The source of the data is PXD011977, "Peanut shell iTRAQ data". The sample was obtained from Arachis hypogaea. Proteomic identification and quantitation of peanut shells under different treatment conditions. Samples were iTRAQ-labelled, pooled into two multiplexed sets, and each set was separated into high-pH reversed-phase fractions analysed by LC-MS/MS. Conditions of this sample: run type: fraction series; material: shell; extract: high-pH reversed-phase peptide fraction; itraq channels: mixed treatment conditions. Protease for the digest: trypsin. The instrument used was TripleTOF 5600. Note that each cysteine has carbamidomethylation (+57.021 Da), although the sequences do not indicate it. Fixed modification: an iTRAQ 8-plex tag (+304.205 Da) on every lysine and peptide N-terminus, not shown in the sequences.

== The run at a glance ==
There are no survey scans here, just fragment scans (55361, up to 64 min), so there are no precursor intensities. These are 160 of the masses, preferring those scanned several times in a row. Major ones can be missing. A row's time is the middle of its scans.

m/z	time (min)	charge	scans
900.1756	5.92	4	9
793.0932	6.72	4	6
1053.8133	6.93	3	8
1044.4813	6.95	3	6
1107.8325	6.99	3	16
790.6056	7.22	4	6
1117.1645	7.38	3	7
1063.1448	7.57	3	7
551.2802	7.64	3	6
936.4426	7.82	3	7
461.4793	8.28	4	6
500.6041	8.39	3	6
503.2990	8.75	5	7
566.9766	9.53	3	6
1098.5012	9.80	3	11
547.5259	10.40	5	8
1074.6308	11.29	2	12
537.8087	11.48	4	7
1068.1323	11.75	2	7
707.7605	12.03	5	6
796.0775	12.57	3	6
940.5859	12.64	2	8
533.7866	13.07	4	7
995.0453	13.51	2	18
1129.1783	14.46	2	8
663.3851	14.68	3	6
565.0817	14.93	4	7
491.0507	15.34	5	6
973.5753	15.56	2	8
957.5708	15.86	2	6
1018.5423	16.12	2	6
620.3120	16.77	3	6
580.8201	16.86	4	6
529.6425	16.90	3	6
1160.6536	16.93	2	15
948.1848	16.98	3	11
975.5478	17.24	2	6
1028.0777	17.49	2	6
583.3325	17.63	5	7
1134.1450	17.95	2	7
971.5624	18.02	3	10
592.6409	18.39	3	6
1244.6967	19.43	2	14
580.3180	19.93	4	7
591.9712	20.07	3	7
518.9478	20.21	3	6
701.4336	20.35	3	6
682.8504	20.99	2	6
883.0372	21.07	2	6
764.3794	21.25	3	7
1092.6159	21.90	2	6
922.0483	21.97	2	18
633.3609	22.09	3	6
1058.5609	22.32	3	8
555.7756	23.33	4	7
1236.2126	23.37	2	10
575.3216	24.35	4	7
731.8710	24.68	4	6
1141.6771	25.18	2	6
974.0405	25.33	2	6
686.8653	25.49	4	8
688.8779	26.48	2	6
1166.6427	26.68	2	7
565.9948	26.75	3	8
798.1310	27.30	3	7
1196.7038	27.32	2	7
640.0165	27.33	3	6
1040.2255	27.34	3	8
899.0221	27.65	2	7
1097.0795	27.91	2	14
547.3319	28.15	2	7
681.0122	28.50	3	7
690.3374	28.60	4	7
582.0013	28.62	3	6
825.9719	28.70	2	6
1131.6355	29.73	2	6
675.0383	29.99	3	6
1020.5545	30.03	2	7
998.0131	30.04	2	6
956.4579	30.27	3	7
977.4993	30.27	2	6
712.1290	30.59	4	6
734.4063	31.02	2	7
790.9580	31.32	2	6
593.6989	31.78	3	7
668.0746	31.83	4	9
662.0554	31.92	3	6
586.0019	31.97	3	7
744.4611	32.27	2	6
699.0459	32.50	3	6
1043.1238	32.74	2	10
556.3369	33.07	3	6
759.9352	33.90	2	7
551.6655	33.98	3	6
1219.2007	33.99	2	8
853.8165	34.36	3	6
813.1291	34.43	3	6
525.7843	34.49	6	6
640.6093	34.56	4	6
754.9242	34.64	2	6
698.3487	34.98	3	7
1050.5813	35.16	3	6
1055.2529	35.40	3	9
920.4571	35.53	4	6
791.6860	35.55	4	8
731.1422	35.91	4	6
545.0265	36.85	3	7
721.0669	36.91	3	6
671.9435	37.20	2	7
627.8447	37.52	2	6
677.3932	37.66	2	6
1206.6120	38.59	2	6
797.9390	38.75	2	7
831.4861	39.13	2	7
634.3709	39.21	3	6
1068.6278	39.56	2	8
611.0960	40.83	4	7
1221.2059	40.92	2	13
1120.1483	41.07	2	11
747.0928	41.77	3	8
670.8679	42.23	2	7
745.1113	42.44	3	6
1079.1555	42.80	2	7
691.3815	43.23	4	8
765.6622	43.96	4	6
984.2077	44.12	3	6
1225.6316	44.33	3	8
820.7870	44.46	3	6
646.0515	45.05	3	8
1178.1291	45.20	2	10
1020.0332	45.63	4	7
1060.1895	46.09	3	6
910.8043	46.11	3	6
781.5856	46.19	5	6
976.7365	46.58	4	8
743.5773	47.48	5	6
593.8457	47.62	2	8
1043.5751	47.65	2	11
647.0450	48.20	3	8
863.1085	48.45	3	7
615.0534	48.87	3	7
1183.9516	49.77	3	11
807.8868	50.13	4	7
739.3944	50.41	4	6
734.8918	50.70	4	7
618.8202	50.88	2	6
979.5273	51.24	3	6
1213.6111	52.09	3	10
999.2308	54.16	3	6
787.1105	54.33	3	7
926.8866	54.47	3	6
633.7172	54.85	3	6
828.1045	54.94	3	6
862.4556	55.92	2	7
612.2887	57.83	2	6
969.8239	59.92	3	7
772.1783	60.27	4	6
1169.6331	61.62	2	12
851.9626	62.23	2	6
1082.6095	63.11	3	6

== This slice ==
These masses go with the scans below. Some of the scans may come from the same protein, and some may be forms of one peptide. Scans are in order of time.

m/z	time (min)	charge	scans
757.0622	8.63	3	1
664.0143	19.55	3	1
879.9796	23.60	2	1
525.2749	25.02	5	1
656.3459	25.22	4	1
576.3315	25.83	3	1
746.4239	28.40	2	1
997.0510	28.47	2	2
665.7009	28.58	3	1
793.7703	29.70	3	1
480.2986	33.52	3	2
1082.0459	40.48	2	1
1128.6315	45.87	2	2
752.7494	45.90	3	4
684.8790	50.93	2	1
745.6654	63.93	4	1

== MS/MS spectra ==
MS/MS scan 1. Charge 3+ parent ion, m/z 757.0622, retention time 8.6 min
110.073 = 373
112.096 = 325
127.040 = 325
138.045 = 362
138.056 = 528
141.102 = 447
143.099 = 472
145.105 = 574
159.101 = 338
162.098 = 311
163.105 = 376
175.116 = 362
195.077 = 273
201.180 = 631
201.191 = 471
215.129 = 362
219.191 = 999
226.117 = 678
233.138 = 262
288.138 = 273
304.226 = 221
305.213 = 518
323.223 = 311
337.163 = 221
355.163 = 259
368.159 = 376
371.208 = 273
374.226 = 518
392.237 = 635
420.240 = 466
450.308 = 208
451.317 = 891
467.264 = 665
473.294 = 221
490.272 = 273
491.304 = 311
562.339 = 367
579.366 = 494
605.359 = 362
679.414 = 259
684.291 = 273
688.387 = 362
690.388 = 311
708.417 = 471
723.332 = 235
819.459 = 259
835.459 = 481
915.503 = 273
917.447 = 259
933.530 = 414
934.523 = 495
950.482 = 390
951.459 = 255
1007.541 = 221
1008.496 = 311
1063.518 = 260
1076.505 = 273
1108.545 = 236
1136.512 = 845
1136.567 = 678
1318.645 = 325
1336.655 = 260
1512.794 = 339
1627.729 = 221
Interpreted peaks: y(1) +K = 451.32; y(2) +Q = 579.37; y(3) +E = 708.42; y(5) +PQ = 933.53; y(5)^2 = 467.26; b(1) +S = 392.24; b(2) +V = 491.30; b(3) +N = 605.36; b(5) +TE = 835.46; b(6) +D = 950.48; b(10) = 1336.66; y(2)-17 = 562.34; y(4)-17 = 819.46; y(5)-18 = 915.50; b(2)-18 = 473.29; b(4)-18 = 688.39; b(10)-18 = 1318.65; internal PQE = 355.16; intact tag = 305.21
Peptide call: SVNTEDGELSPQEQK - 99%
Source protein: RING-type domain-containing protein (Ahy_A01g004784, A0A445EX43)

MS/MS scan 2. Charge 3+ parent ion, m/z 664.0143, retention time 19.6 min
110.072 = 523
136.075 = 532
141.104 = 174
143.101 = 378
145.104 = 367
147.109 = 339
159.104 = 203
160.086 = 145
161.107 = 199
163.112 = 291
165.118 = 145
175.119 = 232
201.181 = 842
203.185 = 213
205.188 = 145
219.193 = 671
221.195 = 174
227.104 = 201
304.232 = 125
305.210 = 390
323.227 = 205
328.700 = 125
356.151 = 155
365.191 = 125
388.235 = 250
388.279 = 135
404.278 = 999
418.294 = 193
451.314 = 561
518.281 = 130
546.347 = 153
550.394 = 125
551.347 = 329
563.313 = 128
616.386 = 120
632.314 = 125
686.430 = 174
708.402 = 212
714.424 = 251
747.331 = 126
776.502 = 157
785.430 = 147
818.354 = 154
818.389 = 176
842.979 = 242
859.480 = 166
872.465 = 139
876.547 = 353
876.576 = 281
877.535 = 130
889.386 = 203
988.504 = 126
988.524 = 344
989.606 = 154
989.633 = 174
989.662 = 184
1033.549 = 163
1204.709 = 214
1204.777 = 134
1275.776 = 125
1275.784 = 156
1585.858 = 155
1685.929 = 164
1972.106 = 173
Interpreted peaks: y(1) +R = 175.12; y(3) +NV = 388.24; y(6) +DED = 747.33; y(7) +A = 818.35; y(8) +A = 889.39; b(1) +L = 418.29; b(3) +AG = 546.35; b(6) +SPE = 859.48; b(7) +E = 988.52; intact tag = 305.21
Peptide call: LAGSPEEIAADEDNVR - 90%
Source protein: Clu domain-containing protein (Ahy_B08g089737, A0A444XYP7)

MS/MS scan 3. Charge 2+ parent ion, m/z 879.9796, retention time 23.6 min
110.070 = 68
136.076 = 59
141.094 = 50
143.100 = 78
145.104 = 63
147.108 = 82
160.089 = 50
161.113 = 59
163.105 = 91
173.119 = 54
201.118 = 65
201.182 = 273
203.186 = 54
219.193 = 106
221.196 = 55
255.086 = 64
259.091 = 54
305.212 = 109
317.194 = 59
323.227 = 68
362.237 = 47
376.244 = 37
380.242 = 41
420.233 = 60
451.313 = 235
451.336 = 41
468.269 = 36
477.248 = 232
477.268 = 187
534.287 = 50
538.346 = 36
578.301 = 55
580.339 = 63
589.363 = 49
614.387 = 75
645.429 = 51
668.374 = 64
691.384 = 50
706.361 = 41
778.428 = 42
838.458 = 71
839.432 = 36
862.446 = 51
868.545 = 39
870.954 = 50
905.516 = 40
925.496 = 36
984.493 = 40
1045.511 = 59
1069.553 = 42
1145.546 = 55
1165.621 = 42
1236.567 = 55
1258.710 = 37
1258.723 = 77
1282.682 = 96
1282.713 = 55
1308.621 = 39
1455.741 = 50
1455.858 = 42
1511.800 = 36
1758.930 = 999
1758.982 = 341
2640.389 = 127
Interpreted peaks: y(1) +K = 451.31; y(2) +Y = 614.39; y(8) = 1282.71; b(1) +G = 362.24; b(2) +N[+0.9840] = 477.27; b(3) +T = 578.30; b(4) +L = 691.38; b(5) +F = 838.46; b(6) +S = 925.50; b(9) +GYY = 1308.62; immonium Y = 136.08; intact tag = 305.21
Peptide call: GN[+0.9840]TLFSGYYK - 99%
Source protein: Long-chain-fatty-acid--CoA ligase (Ahy_A05g024709, A0A445D6G5)

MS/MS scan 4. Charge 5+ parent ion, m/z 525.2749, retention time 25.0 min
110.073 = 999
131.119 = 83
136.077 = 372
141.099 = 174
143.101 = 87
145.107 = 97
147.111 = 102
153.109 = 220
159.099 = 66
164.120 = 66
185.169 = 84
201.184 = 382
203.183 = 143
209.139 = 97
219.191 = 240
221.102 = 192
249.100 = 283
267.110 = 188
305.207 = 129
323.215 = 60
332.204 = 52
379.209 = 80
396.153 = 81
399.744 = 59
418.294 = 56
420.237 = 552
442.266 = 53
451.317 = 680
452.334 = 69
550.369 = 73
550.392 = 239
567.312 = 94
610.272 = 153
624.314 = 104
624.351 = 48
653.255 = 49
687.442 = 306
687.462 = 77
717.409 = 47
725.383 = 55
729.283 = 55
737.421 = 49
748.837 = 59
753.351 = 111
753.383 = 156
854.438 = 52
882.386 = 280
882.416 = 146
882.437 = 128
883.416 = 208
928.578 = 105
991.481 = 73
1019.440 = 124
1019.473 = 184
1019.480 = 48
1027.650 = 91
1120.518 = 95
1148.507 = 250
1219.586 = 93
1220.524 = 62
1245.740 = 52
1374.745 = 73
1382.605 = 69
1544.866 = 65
Interpreted peaks: y(1) +K = 451.32; y(2) +V = 550.39; y(3) +H = 687.44; y(5) +LQ = 928.58; y(6) +V = 1027.65; b(1) +D = 420.24; b(2) +F = 567.31; b(4) +GE = 753.38; b(5) +E = 882.42; b(6) +H = 1019.47; b(7) +E = 1148.51; b(8)^2 +A = 610.27; b(9) +Y = 1382.61; b(10)^2 +N = 748.84; y(4)-17^2 = 399.74; a(6) = 991.48; a(7) = 1120.52; internal EH-18 = 249.10; internal EH = 267.11; internal LQH = 379.21; immonium H = 110.07; immonium Y = 136.08
Peptide call: DFGEEHEAYNVVLQHVK - 99%
Source protein: 40S ribosomal protein S12 (Ahy_B09g094638, A0A444XBV0)

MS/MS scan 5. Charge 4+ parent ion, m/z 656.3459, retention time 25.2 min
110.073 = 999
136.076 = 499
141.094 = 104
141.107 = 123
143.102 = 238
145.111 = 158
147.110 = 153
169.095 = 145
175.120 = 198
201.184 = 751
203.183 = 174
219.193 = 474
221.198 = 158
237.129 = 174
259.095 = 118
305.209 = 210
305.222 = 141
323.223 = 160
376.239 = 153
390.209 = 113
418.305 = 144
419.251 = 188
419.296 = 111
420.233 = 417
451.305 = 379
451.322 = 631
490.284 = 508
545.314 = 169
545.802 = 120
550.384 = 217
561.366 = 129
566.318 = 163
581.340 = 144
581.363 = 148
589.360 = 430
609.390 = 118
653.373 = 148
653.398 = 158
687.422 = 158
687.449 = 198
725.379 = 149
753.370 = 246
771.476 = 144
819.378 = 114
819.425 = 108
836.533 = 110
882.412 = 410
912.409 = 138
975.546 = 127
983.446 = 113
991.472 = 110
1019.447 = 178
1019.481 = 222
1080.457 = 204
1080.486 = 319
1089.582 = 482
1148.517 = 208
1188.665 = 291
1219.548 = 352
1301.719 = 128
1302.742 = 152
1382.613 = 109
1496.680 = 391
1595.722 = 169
Same neutral mass as scan 4, in a different charge state and at about the same time. Recurring here: that scan's b(4), b(5), b(6), b(7), b(9), y(1), y(2) and y(3).
Interpreted peaks: y(1) +K = 451.32; y(2) +V = 550.38; y(3) +H = 687.45; y(7)^3 = 376.24; b(1) +D = 420.23; b(4) +FGE = 753.37; b(5) +E = 882.41; b(6) +H = 1019.48; b(7) +E = 1148.52; b(8) +A = 1219.55; b(9) +Y = 1382.61; b(10) +N = 1496.68; b(11) +V = 1595.72; a(4) = 725.38; a(6) = 991.47; immonium H = 110.07; immonium Y = 136.08
Peptide call: DFGEEHEAYNVVLQHVK - 99%
Source protein: 40S ribosomal protein S12 (Ahy_B09g094638, A0A444XBV0)

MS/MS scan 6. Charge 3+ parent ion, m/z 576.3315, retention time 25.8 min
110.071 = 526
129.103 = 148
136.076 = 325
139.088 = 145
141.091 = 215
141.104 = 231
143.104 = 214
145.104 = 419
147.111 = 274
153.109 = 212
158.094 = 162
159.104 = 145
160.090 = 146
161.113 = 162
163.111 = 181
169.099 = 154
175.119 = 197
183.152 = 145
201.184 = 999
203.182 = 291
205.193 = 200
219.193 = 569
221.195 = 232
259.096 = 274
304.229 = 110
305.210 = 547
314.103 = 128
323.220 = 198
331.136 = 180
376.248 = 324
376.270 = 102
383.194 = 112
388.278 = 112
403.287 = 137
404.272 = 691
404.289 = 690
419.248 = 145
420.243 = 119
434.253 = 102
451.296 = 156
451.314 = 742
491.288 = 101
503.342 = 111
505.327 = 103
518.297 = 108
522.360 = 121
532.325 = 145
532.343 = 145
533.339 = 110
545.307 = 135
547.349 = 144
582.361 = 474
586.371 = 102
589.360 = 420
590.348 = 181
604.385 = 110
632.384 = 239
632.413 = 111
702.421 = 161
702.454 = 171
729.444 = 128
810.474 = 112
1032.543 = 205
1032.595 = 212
Interpreted peaks: y(1) +K = 451.31; y(2) +M = 582.36; y(4) +DL = 810.47; b(1) +V = 404.29; b(2) +Q = 532.34; b(3) +G = 589.36; b(4) +L = 702.45; b(7) +TND = 1032.54
Peptide call: VQGLTNDLMK - 95%
Source protein: FAM86 N-terminal domain-containing protein (Ahy_A06g027425, A0A445CNL7)

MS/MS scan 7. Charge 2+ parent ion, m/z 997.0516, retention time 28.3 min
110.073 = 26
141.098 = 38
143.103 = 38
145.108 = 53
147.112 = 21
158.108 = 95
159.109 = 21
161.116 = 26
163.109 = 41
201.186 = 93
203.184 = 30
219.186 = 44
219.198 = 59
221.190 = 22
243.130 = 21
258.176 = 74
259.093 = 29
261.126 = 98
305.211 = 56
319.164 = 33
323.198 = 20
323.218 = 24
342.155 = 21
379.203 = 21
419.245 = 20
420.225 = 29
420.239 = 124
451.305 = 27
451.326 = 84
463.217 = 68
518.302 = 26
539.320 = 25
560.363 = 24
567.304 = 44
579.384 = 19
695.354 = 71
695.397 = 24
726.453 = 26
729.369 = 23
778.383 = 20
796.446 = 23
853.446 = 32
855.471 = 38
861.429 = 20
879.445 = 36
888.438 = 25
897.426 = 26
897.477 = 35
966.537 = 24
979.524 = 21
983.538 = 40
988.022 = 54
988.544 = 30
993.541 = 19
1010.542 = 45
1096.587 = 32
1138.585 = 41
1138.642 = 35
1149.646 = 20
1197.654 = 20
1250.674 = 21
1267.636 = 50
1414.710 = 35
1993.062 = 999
Interpreted peaks: y(1) +K = 451.33; y(2) +Q = 579.38; y(3) +F = 726.45; y(5) +QE = 983.54; b(1) +D = 420.24; b(2) +F = 567.30; b(3) +Q = 695.35; b(5) +TT = 897.48; b(6) +L = 1010.54; b(7) +Q = 1138.59; b(8) +E = 1267.64; b(9) +F = 1414.71; y(5)-17 = 966.54; b(5)-18 = 879.45; a(2) = 539.32; prec-18^2 = 988.02; prec-17^2 = 988.54; intact tag = 305.21
Peptide call: DFQTTLQEFQK - 99%
Source protein: t-SNARE coiled-coil homology domain-containing protein (Ahy_B06g084421, A0A444YRV3)

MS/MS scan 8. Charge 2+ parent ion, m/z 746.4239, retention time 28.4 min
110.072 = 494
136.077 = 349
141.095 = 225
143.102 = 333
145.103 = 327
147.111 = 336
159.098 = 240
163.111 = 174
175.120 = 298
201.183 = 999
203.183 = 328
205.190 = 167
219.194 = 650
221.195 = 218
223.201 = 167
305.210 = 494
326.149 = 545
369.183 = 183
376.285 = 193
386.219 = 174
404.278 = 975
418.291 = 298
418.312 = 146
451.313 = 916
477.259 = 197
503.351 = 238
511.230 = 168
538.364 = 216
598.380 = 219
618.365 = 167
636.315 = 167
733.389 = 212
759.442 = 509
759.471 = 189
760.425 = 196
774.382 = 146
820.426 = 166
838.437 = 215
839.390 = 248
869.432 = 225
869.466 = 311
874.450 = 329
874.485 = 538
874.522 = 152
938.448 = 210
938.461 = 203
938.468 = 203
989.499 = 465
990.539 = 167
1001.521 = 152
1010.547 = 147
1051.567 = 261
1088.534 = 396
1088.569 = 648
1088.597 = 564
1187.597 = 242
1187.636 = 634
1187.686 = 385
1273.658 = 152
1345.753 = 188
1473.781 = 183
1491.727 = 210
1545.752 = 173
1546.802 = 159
Interpreted peaks: y(1) +R = 175.12; y(4) +GPG = 386.22; y(7) +IIF = 759.44; y(8) +D = 874.49; y(9) +N[+0.9840] = 989.50; y(10) +V = 1088.57; b(1) +V = 404.28; b(2) +V = 503.35; b(3) +N[+0.9840] = 618.37; b(4) +D = 733.39; y(4)-17 = 369.18; a(1) = 376.29; intact tag = 305.21
Peptide call: VVN[+0.9840]DIIFGPGR - 99%
Source protein: FAM86 N-terminal domain-containing protein (Ahy_A06g027425, A0A445CNL7)

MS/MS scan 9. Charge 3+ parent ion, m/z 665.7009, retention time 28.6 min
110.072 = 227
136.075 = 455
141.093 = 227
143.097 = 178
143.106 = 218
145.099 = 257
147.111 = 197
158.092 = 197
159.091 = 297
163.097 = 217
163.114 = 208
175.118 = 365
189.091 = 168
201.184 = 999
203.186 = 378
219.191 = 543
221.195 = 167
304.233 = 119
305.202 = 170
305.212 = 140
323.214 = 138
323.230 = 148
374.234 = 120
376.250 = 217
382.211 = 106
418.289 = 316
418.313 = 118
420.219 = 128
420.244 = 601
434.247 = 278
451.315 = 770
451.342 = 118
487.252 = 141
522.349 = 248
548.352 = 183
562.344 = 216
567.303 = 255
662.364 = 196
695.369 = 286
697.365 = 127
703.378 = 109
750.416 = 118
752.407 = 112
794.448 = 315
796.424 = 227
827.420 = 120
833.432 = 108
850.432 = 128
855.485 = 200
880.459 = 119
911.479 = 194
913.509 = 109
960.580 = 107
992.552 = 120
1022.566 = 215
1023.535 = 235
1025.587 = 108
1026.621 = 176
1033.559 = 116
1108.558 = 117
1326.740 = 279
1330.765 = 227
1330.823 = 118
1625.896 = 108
Interpreted peaks: y(1) +K = 451.32; y(4) +EFQ = 855.49; b(1) +D = 420.24; b(2) +F = 567.30; b(3) +Q = 695.37; b(4) +T = 796.42; y(2)-17 = 562.34; b(6)-18 = 992.55; intact tag = 305.21
Peptide call: DFQTTLQEFQK isolated at M+2 - 95%
Source protein: t-SNARE coiled-coil homology domain-containing protein (Ahy_B06g084421, A0A444YRV3)

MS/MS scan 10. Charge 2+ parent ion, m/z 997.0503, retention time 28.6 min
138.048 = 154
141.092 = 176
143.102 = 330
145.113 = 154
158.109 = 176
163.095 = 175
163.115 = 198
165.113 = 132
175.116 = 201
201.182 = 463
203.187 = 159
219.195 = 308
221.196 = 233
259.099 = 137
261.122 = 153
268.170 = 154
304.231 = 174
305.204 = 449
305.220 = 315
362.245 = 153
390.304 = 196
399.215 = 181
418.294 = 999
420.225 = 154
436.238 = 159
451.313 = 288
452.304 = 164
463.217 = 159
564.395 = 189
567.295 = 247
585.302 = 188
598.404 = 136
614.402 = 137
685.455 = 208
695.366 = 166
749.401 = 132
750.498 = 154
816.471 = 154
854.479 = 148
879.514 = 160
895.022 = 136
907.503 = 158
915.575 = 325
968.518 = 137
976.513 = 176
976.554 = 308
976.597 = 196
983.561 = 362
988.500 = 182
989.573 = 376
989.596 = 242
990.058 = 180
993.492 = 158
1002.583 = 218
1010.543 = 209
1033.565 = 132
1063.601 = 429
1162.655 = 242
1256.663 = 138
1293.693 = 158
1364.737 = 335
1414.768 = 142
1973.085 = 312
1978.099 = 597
Interpreted peaks: y(1) +K = 451.31; y(5) = 983.56; b(3) +DFQ = 695.37; b(6) +TTL = 1010.54
Peptide call: DFQTTLQEFQK - 90%
Source protein: t-SNARE coiled-coil homology domain-containing protein (Ahy_B06g084421, A0A444YRV3)

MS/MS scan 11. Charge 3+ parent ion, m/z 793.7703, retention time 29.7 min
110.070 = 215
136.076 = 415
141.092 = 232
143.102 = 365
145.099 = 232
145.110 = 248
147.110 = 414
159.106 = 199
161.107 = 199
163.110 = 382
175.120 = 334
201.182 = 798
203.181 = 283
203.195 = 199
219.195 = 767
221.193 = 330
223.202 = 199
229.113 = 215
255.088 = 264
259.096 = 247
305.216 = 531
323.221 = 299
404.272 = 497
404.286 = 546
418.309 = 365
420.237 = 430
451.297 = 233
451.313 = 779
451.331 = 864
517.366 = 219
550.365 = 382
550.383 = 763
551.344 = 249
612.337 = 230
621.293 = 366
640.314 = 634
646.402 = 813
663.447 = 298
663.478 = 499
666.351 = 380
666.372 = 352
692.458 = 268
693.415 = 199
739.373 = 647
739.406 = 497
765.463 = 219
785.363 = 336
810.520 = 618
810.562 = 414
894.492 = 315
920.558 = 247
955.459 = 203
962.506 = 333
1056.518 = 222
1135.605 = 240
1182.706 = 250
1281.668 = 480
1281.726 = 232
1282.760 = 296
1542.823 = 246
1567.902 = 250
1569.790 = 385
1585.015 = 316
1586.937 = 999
Interpreted peaks: y(1) +K = 451.31; y(2) +V = 550.38; y(3) +I = 663.48; y(4) +F = 810.52; b(1) +D = 420.24; b(3) +GY = 640.31; b(4) +V = 739.41; b(6) +SE = 955.46; b(7) +T = 1056.52; b(12) = 1569.79; a(3) = 612.34; immonium Y = 136.08
Peptide call: DGYVSETNATNIFIVK - 99%
Source protein: FAM86 N-terminal domain-containing protein (Ahy_A06g027425, A0A445CNL7)

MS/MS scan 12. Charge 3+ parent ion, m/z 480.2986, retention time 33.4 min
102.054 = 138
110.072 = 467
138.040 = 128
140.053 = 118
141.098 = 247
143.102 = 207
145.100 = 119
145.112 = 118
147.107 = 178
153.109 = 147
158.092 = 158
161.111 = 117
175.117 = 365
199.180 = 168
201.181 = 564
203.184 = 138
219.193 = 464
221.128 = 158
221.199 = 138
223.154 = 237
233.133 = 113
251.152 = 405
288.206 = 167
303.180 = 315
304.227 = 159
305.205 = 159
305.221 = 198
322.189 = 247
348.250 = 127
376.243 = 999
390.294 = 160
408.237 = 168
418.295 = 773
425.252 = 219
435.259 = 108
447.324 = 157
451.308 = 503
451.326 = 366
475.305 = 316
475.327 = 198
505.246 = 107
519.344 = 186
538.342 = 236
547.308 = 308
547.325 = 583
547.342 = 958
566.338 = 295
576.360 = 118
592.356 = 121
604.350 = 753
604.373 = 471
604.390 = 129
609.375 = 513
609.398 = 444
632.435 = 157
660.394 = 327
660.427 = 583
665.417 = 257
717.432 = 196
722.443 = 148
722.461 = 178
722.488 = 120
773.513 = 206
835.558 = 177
Interpreted peaks: y(1) +R = 175.12; y(2) +L = 288.21; y(3) +H = 425.25; y(4) +L = 538.34; y(5) +A = 609.38; y(6) +I = 722.46; y(7) +L = 835.56; b(1) +A = 376.24; b(2) +V = 475.33; b(3) +E = 604.35; b(4) +L = 717.43; b(8)^2 = 576.36; y(1)-17 = 158.09; y(3)-17 = 408.24; y(5)-17 = 592.36; a(1) = 348.25; a(2) = 447.32; immonium E = 102.05; immonium H = 110.07
Peptide call: AVELIALHLR - 99%
Source protein: K Homology domain-containing protein (Ahy_A02g008888, A0A445EFN7)

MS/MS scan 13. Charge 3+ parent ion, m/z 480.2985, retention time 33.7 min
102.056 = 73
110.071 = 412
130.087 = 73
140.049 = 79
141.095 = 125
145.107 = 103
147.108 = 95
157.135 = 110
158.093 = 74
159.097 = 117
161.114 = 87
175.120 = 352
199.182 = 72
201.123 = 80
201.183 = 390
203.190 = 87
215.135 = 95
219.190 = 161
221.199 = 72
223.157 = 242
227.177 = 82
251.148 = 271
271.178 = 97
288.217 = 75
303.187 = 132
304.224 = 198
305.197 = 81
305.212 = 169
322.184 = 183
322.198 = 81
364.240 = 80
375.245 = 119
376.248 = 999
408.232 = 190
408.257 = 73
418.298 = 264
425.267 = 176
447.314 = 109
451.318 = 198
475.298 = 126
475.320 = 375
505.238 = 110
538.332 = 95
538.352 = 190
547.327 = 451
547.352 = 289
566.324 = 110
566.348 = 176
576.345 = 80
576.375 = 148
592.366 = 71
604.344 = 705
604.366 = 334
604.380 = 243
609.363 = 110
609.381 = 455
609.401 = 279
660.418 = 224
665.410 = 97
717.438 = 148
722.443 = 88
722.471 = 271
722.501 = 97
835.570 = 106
The same precursor as scan 12 and at about the same time. Recurring here: that scan's b(1), b(2), b(4), y(1), y(4), y(5), y(6) and y(7).
Interpreted peaks: y(1) +R = 175.12; y(3) +HL = 425.27; y(4) +L = 538.35; y(5) +A = 609.38; y(5)^2 = 305.20; y(6) +I = 722.47; y(7) +L = 835.57; b(1) +A = 376.25; b(2) +V = 475.32; b(3) +E = 604.37; b(4) +L = 717.44; y(1)-17 = 158.09; y(2)-17 = 271.18; y(3)-17 = 408.23; y(5)-17 = 592.37; a(3) = 576.38; immonium E = 102.06; immonium H = 110.07; intact tag = 305.21
Peptide call: AVELIALHLR - 99%
Source protein: K Homology domain-containing protein (Ahy_A02g008888, A0A445EFN7)

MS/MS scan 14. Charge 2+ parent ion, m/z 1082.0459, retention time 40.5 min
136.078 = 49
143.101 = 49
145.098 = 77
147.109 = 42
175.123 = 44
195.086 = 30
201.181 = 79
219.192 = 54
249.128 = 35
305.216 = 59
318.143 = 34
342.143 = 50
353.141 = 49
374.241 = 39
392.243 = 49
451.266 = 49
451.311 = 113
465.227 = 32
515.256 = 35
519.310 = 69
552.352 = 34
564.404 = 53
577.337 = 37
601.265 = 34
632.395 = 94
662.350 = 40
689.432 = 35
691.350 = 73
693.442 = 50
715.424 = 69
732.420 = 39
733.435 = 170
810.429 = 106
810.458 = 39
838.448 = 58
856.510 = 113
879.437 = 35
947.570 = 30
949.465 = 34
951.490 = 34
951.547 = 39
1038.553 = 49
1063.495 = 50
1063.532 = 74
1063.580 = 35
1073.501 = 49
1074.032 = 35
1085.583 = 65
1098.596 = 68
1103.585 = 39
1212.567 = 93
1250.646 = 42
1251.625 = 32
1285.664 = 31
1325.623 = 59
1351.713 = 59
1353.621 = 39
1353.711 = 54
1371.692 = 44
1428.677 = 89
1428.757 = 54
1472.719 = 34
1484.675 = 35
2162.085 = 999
Interpreted peaks: y(3) +LYR = 451.27; y(6) +MVE = 810.43; y(10) = 1212.57; y(11) +L = 1325.62; y(12) +F = 1472.72; b(1) +S = 392.24; b(5) = 838.45; b(7) +LS = 1038.55; b(11) = 1484.68; y(5)-17 = 662.35; immonium Y = 136.08
Peptide call: SGQNFLSAEDMVELYR - 90%
Source protein: phosphopyruvate hydratase (Ahy_A07g031090, A0A445C2U0)

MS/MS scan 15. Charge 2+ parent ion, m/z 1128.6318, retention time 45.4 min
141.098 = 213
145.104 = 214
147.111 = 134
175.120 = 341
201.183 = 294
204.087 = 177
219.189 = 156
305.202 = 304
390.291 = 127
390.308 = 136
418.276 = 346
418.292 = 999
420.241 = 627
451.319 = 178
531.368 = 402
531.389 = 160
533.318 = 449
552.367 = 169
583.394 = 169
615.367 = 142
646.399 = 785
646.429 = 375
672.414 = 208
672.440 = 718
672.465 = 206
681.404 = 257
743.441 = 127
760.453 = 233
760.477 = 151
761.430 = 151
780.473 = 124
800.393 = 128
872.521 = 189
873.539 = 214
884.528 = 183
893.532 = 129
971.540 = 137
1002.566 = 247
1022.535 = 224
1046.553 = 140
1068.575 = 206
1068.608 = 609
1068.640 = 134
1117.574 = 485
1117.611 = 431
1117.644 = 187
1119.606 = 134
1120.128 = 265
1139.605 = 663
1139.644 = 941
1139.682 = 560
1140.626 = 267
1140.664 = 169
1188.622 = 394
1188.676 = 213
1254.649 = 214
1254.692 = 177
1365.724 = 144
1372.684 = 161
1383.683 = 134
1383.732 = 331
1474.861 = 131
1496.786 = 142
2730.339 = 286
Interpreted peaks: y(1) +R = 175.12; y(6) = 672.44; y(8) +PD = 884.53; y(9) +S = 971.54; y(10) +P = 1068.61; y(11) +A = 1139.64; y(12) +D = 1254.65; y(13) +E = 1383.73; y(14) +I = 1496.79; b(1) +I = 418.29; b(2) +I = 531.39; b(3) +D = 646.40; b(4) +N = 760.45; b(5) +I = 873.54; b(6) +E = 1002.57; b(7) +D = 1117.61; b(8) +A = 1188.62; y(5)-18 = 583.39; y(13)-18 = 1365.72; a(1) = 390.31; prec-18^2 = 1119.61; prec-17^2 = 1120.13
Peptide call: IIDNIEDAPSPDASLLLR - 99%
Source protein: O-methyltransferase domain-containing protein (Ahy_B08g093550, A0A444Y6D7)

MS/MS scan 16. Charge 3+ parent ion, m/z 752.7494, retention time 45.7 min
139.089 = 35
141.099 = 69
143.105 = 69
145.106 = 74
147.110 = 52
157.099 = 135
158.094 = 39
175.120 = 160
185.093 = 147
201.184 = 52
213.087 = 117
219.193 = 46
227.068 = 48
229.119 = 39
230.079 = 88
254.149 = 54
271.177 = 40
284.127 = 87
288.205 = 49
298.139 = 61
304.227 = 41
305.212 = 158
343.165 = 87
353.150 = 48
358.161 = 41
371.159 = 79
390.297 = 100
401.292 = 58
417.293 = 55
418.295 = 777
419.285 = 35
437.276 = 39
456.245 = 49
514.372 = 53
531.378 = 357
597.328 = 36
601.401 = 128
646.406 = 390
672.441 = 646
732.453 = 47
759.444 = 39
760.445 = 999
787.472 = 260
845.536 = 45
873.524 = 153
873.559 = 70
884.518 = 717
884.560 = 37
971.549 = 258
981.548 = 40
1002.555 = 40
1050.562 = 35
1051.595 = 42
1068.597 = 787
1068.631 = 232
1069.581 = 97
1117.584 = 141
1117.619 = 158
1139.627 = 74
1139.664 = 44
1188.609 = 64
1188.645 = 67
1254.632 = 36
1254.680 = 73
The same neutral mass as scan 15, at another charge and at about the same time. The peaks in common include that scan's b(7), b(8), y(1), y(6), y(8), y(9), y(10) and y(11).
Interpreted peaks: y(1) +R = 175.12; y(2) +L = 288.21; y(3) +L = 401.29; y(4) +L = 514.37; y(5) +S = 601.40; y(6) +A = 672.44; y(7) +D = 787.47; y(8) +P = 884.52; y(9) +S = 971.55; y(10) +P = 1068.60; y(11) +A = 1139.63; y(12) +D = 1254.68; b(1) +I = 418.30; b(2) +I = 531.38; b(3) +D = 646.41; b(4) +N = 760.45; b(5) +I = 873.52; b(7) +ED = 1117.62; b(8) +A = 1188.65; y(1)-17 = 158.09; y(2)-17 = 271.18; y(10)-17 = 1051.60; a(1) = 390.30; a(4) = 732.45; a(5) = 845.54; internal PS = 185.09; internal PD = 213.09; internal ID = 229.12; internal DN = 230.08; internal IED = 358.16; internal IDNI = 456.25; intact tag = 305.21
Peptide call: IIDNIEDAPSPDASLLLR - 99%
Source protein: O-methyltransferase domain-containing protein (Ahy_B08g093550, A0A444Y6D7)

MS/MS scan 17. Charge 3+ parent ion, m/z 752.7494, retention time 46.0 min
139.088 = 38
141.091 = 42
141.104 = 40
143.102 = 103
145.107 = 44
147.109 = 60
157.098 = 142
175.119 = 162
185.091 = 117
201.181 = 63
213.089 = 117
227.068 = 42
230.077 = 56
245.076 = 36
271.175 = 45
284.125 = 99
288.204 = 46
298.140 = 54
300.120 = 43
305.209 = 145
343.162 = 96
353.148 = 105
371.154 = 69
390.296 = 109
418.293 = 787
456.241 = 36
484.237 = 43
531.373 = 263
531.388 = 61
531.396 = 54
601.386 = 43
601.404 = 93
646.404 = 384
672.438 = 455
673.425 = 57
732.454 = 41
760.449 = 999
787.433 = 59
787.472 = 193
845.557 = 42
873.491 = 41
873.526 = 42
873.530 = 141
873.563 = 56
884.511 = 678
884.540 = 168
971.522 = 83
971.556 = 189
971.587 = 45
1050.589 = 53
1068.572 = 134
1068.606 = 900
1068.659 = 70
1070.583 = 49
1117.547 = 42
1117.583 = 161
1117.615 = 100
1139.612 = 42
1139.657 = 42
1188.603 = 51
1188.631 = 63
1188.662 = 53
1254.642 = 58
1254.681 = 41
The same precursor as scan 16 and at about the same time. Shared peaks include scan 16's y(2), y(5), y(6), y(7), y(8), y(9), y(10) and y(12).
Interpreted peaks: y(1) +R = 175.12; y(2) +L = 288.20; y(5) +SLL = 601.40; y(6) +A = 672.44; y(7) +D = 787.47; y(8) +P = 884.51; y(9) +S = 971.56; y(10) +P = 1068.61; y(11) +A = 1139.66; y(12) +D = 1254.68; b(1) +I = 418.29; b(2) +I = 531.37; b(3) +D = 646.40; b(4) +N = 760.45; b(5) +I = 873.53; b(7) +ED = 1117.62; b(8) +A = 1188.63; y(2)-17 = 271.18; y(10)-18 = 1050.59; a(1) = 390.30; a(4) = 732.45; internal PS-28 = 157.10; internal PS = 185.09; internal PD = 213.09; internal ED-18 = 227.07; internal DN = 230.08; internal ED = 245.08; internal DAP = 284.13; internal SPD = 300.12; internal IDN = 343.16; internal DAPS = 371.15; internal PDASL = 484.24
Peptide call: IIDNIEDAPSPDASLLLR - 99%
Source protein: O-methyltransferase domain-containing protein (Ahy_B08g093550, A0A444Y6D7)

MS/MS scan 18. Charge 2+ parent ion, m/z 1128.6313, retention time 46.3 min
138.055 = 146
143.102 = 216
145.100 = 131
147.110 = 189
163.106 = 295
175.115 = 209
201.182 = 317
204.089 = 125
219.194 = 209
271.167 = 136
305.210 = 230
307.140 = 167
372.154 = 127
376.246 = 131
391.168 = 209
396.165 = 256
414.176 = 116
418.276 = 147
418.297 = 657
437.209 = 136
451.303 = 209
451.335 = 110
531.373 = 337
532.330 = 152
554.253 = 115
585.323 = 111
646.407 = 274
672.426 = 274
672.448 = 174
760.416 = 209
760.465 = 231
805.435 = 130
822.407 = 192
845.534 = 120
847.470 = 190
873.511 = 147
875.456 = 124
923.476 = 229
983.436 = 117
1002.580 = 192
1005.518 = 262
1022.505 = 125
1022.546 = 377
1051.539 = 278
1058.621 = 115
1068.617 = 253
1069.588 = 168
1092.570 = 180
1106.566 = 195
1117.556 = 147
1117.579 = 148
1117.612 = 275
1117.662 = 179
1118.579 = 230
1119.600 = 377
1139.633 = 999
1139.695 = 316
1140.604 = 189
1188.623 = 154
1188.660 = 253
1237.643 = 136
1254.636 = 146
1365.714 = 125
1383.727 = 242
Same precursor as scan 15. Shared peaks include that scan's b(3), b(4), b(6), b(7), y(6), y(10), y(11) and y(13).
Interpreted peaks: y(6) = 672.45; y(10) = 1068.62; y(11) +A = 1139.63; y(13) +ED = 1383.73; b(1) +I = 418.30; b(2) +I = 531.37; b(3) +D = 646.41; b(4) +N = 760.47; b(6) +IE = 1002.58; b(7) +D = 1117.61; b(8) +A = 1188.66; y(12)-17 = 1237.64; y(13)-18 = 1365.71; prec-18^2 = 1119.60
Peptide call: IIDNIEDAPSPDASLLLR - 99%
Source protein: O-methyltransferase domain-containing protein (Ahy_B08g093550, A0A444Y6D7)

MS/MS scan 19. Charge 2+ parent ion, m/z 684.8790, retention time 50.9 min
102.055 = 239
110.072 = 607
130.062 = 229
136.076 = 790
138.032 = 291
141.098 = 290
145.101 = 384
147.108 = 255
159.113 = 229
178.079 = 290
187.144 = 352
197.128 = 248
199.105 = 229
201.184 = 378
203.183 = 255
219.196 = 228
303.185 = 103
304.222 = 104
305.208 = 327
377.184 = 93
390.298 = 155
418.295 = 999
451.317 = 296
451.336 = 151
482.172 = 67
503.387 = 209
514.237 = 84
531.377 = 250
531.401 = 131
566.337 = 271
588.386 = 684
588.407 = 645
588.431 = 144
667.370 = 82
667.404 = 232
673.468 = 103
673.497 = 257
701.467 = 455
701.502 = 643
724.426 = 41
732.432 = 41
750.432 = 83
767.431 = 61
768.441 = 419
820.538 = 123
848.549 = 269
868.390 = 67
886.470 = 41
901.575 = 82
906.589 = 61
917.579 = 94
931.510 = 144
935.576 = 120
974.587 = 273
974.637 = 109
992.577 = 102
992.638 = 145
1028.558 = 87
Interpreted peaks: none made
Peptide call: none found

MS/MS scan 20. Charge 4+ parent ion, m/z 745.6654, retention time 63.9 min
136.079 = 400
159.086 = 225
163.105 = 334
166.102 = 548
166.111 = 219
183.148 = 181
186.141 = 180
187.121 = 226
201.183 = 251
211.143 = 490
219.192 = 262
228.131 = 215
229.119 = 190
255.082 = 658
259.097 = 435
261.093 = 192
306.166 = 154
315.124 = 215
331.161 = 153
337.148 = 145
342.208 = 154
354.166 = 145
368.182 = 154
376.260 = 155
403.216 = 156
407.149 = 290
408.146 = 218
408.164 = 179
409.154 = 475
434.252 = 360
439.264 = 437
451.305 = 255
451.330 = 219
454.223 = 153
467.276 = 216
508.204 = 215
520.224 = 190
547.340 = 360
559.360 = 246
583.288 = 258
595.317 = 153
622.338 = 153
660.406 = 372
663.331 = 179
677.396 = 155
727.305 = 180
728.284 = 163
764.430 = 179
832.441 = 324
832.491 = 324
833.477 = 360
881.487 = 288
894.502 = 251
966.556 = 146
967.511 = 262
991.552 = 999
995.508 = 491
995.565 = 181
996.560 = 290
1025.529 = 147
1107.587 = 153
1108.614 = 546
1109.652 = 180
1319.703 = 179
Interpreted peaks: y(5) = 559.36; y(6) +T = 660.41; y(8) +SF = 894.50; y(9) +P = 991.55; b(1) +E = 434.25; b(2) +L = 547.34; b(7) = 1108.61; immonium Y = 136.08
Peptide call: ELLGDYLPLVELTEVPSFTSALLR - 90%
Source protein: TIR domain-containing protein (Ahy_B08g089732, A0A444XYQ8)

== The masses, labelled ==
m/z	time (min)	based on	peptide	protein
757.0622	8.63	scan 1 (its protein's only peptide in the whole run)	SVNTEDGELSPQEQK	RING-type domain-containing protein (A0A445EX43) (rests on one peptide)
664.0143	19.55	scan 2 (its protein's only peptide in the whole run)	LAGSPEEIAADEDNVR	Clu domain-containing protein (A0A444XYP7) (rests on one peptide)
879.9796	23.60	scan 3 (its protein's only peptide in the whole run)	GN[+0.9840]TLFSGYYK	Long-chain-fatty-acid--CoA ligase (A0A445D6G5) (rests on one peptide)
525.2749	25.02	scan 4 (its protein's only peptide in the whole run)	DFGEEHEAYNVVLQHVK	40S ribosomal protein S12 (A0A444XBV0) (rests on one peptide)
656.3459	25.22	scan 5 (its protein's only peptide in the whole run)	DFGEEHEAYNVVLQHVK	40S ribosomal protein S12 (A0A444XBV0) (rests on one peptide)
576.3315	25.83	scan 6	VQGLTNDLMK	FAM86 N-terminal domain-containing protein (A0A445CNL7)
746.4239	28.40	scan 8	VVN[+0.9840]DIIFGPGR	FAM86 N-terminal domain-containing protein (A0A445CNL7)
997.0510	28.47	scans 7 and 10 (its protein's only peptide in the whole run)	DFQTTLQEFQK	t-SNARE coiled-coil homology domain-containing protein (A0A444YRV3) (rests on one peptide)
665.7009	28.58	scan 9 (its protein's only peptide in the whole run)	DFQTTLQEFQK isolated at M+2	t-SNARE coiled-coil homology domain-containing protein (A0A444YRV3) (rests on one peptide)
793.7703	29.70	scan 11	DGYVSETNATNIFIVK	FAM86 N-terminal domain-containing protein (A0A445CNL7)
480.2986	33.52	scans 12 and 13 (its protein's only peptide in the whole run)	AVELIALHLR	K Homology domain-containing protein (A0A445EFN7) (rests on one peptide)
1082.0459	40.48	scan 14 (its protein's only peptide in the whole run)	SGQNFLSAEDMVELYR	phosphopyruvate hydratase (A0A445C2U0) (rests on one peptide)
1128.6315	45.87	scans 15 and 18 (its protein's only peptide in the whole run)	IIDNIEDAPSPDASLLLR	O-methyltransferase domain-containing protein (A0A444Y6D7) (rests on one peptide)
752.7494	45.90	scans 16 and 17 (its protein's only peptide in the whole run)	IIDNIEDAPSPDASLLLR	O-methyltransferase domain-containing protein (A0A444Y6D7) (rests on one peptide)
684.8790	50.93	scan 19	unassigned	-
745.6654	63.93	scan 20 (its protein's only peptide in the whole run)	ELLGDYLPLVELTEVPSFTSALLR	TIR domain-containing protein (A0A444XYQ8) (rests on one peptide)

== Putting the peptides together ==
- Scans 6, 8 and 11: 3 peptides of FAM86 N-terminal domain-containing protein (Ahy_A06g027425, A0A445CNL7). These scans cover residues 492-502, 516-525 and 866-881 of its 976 residues.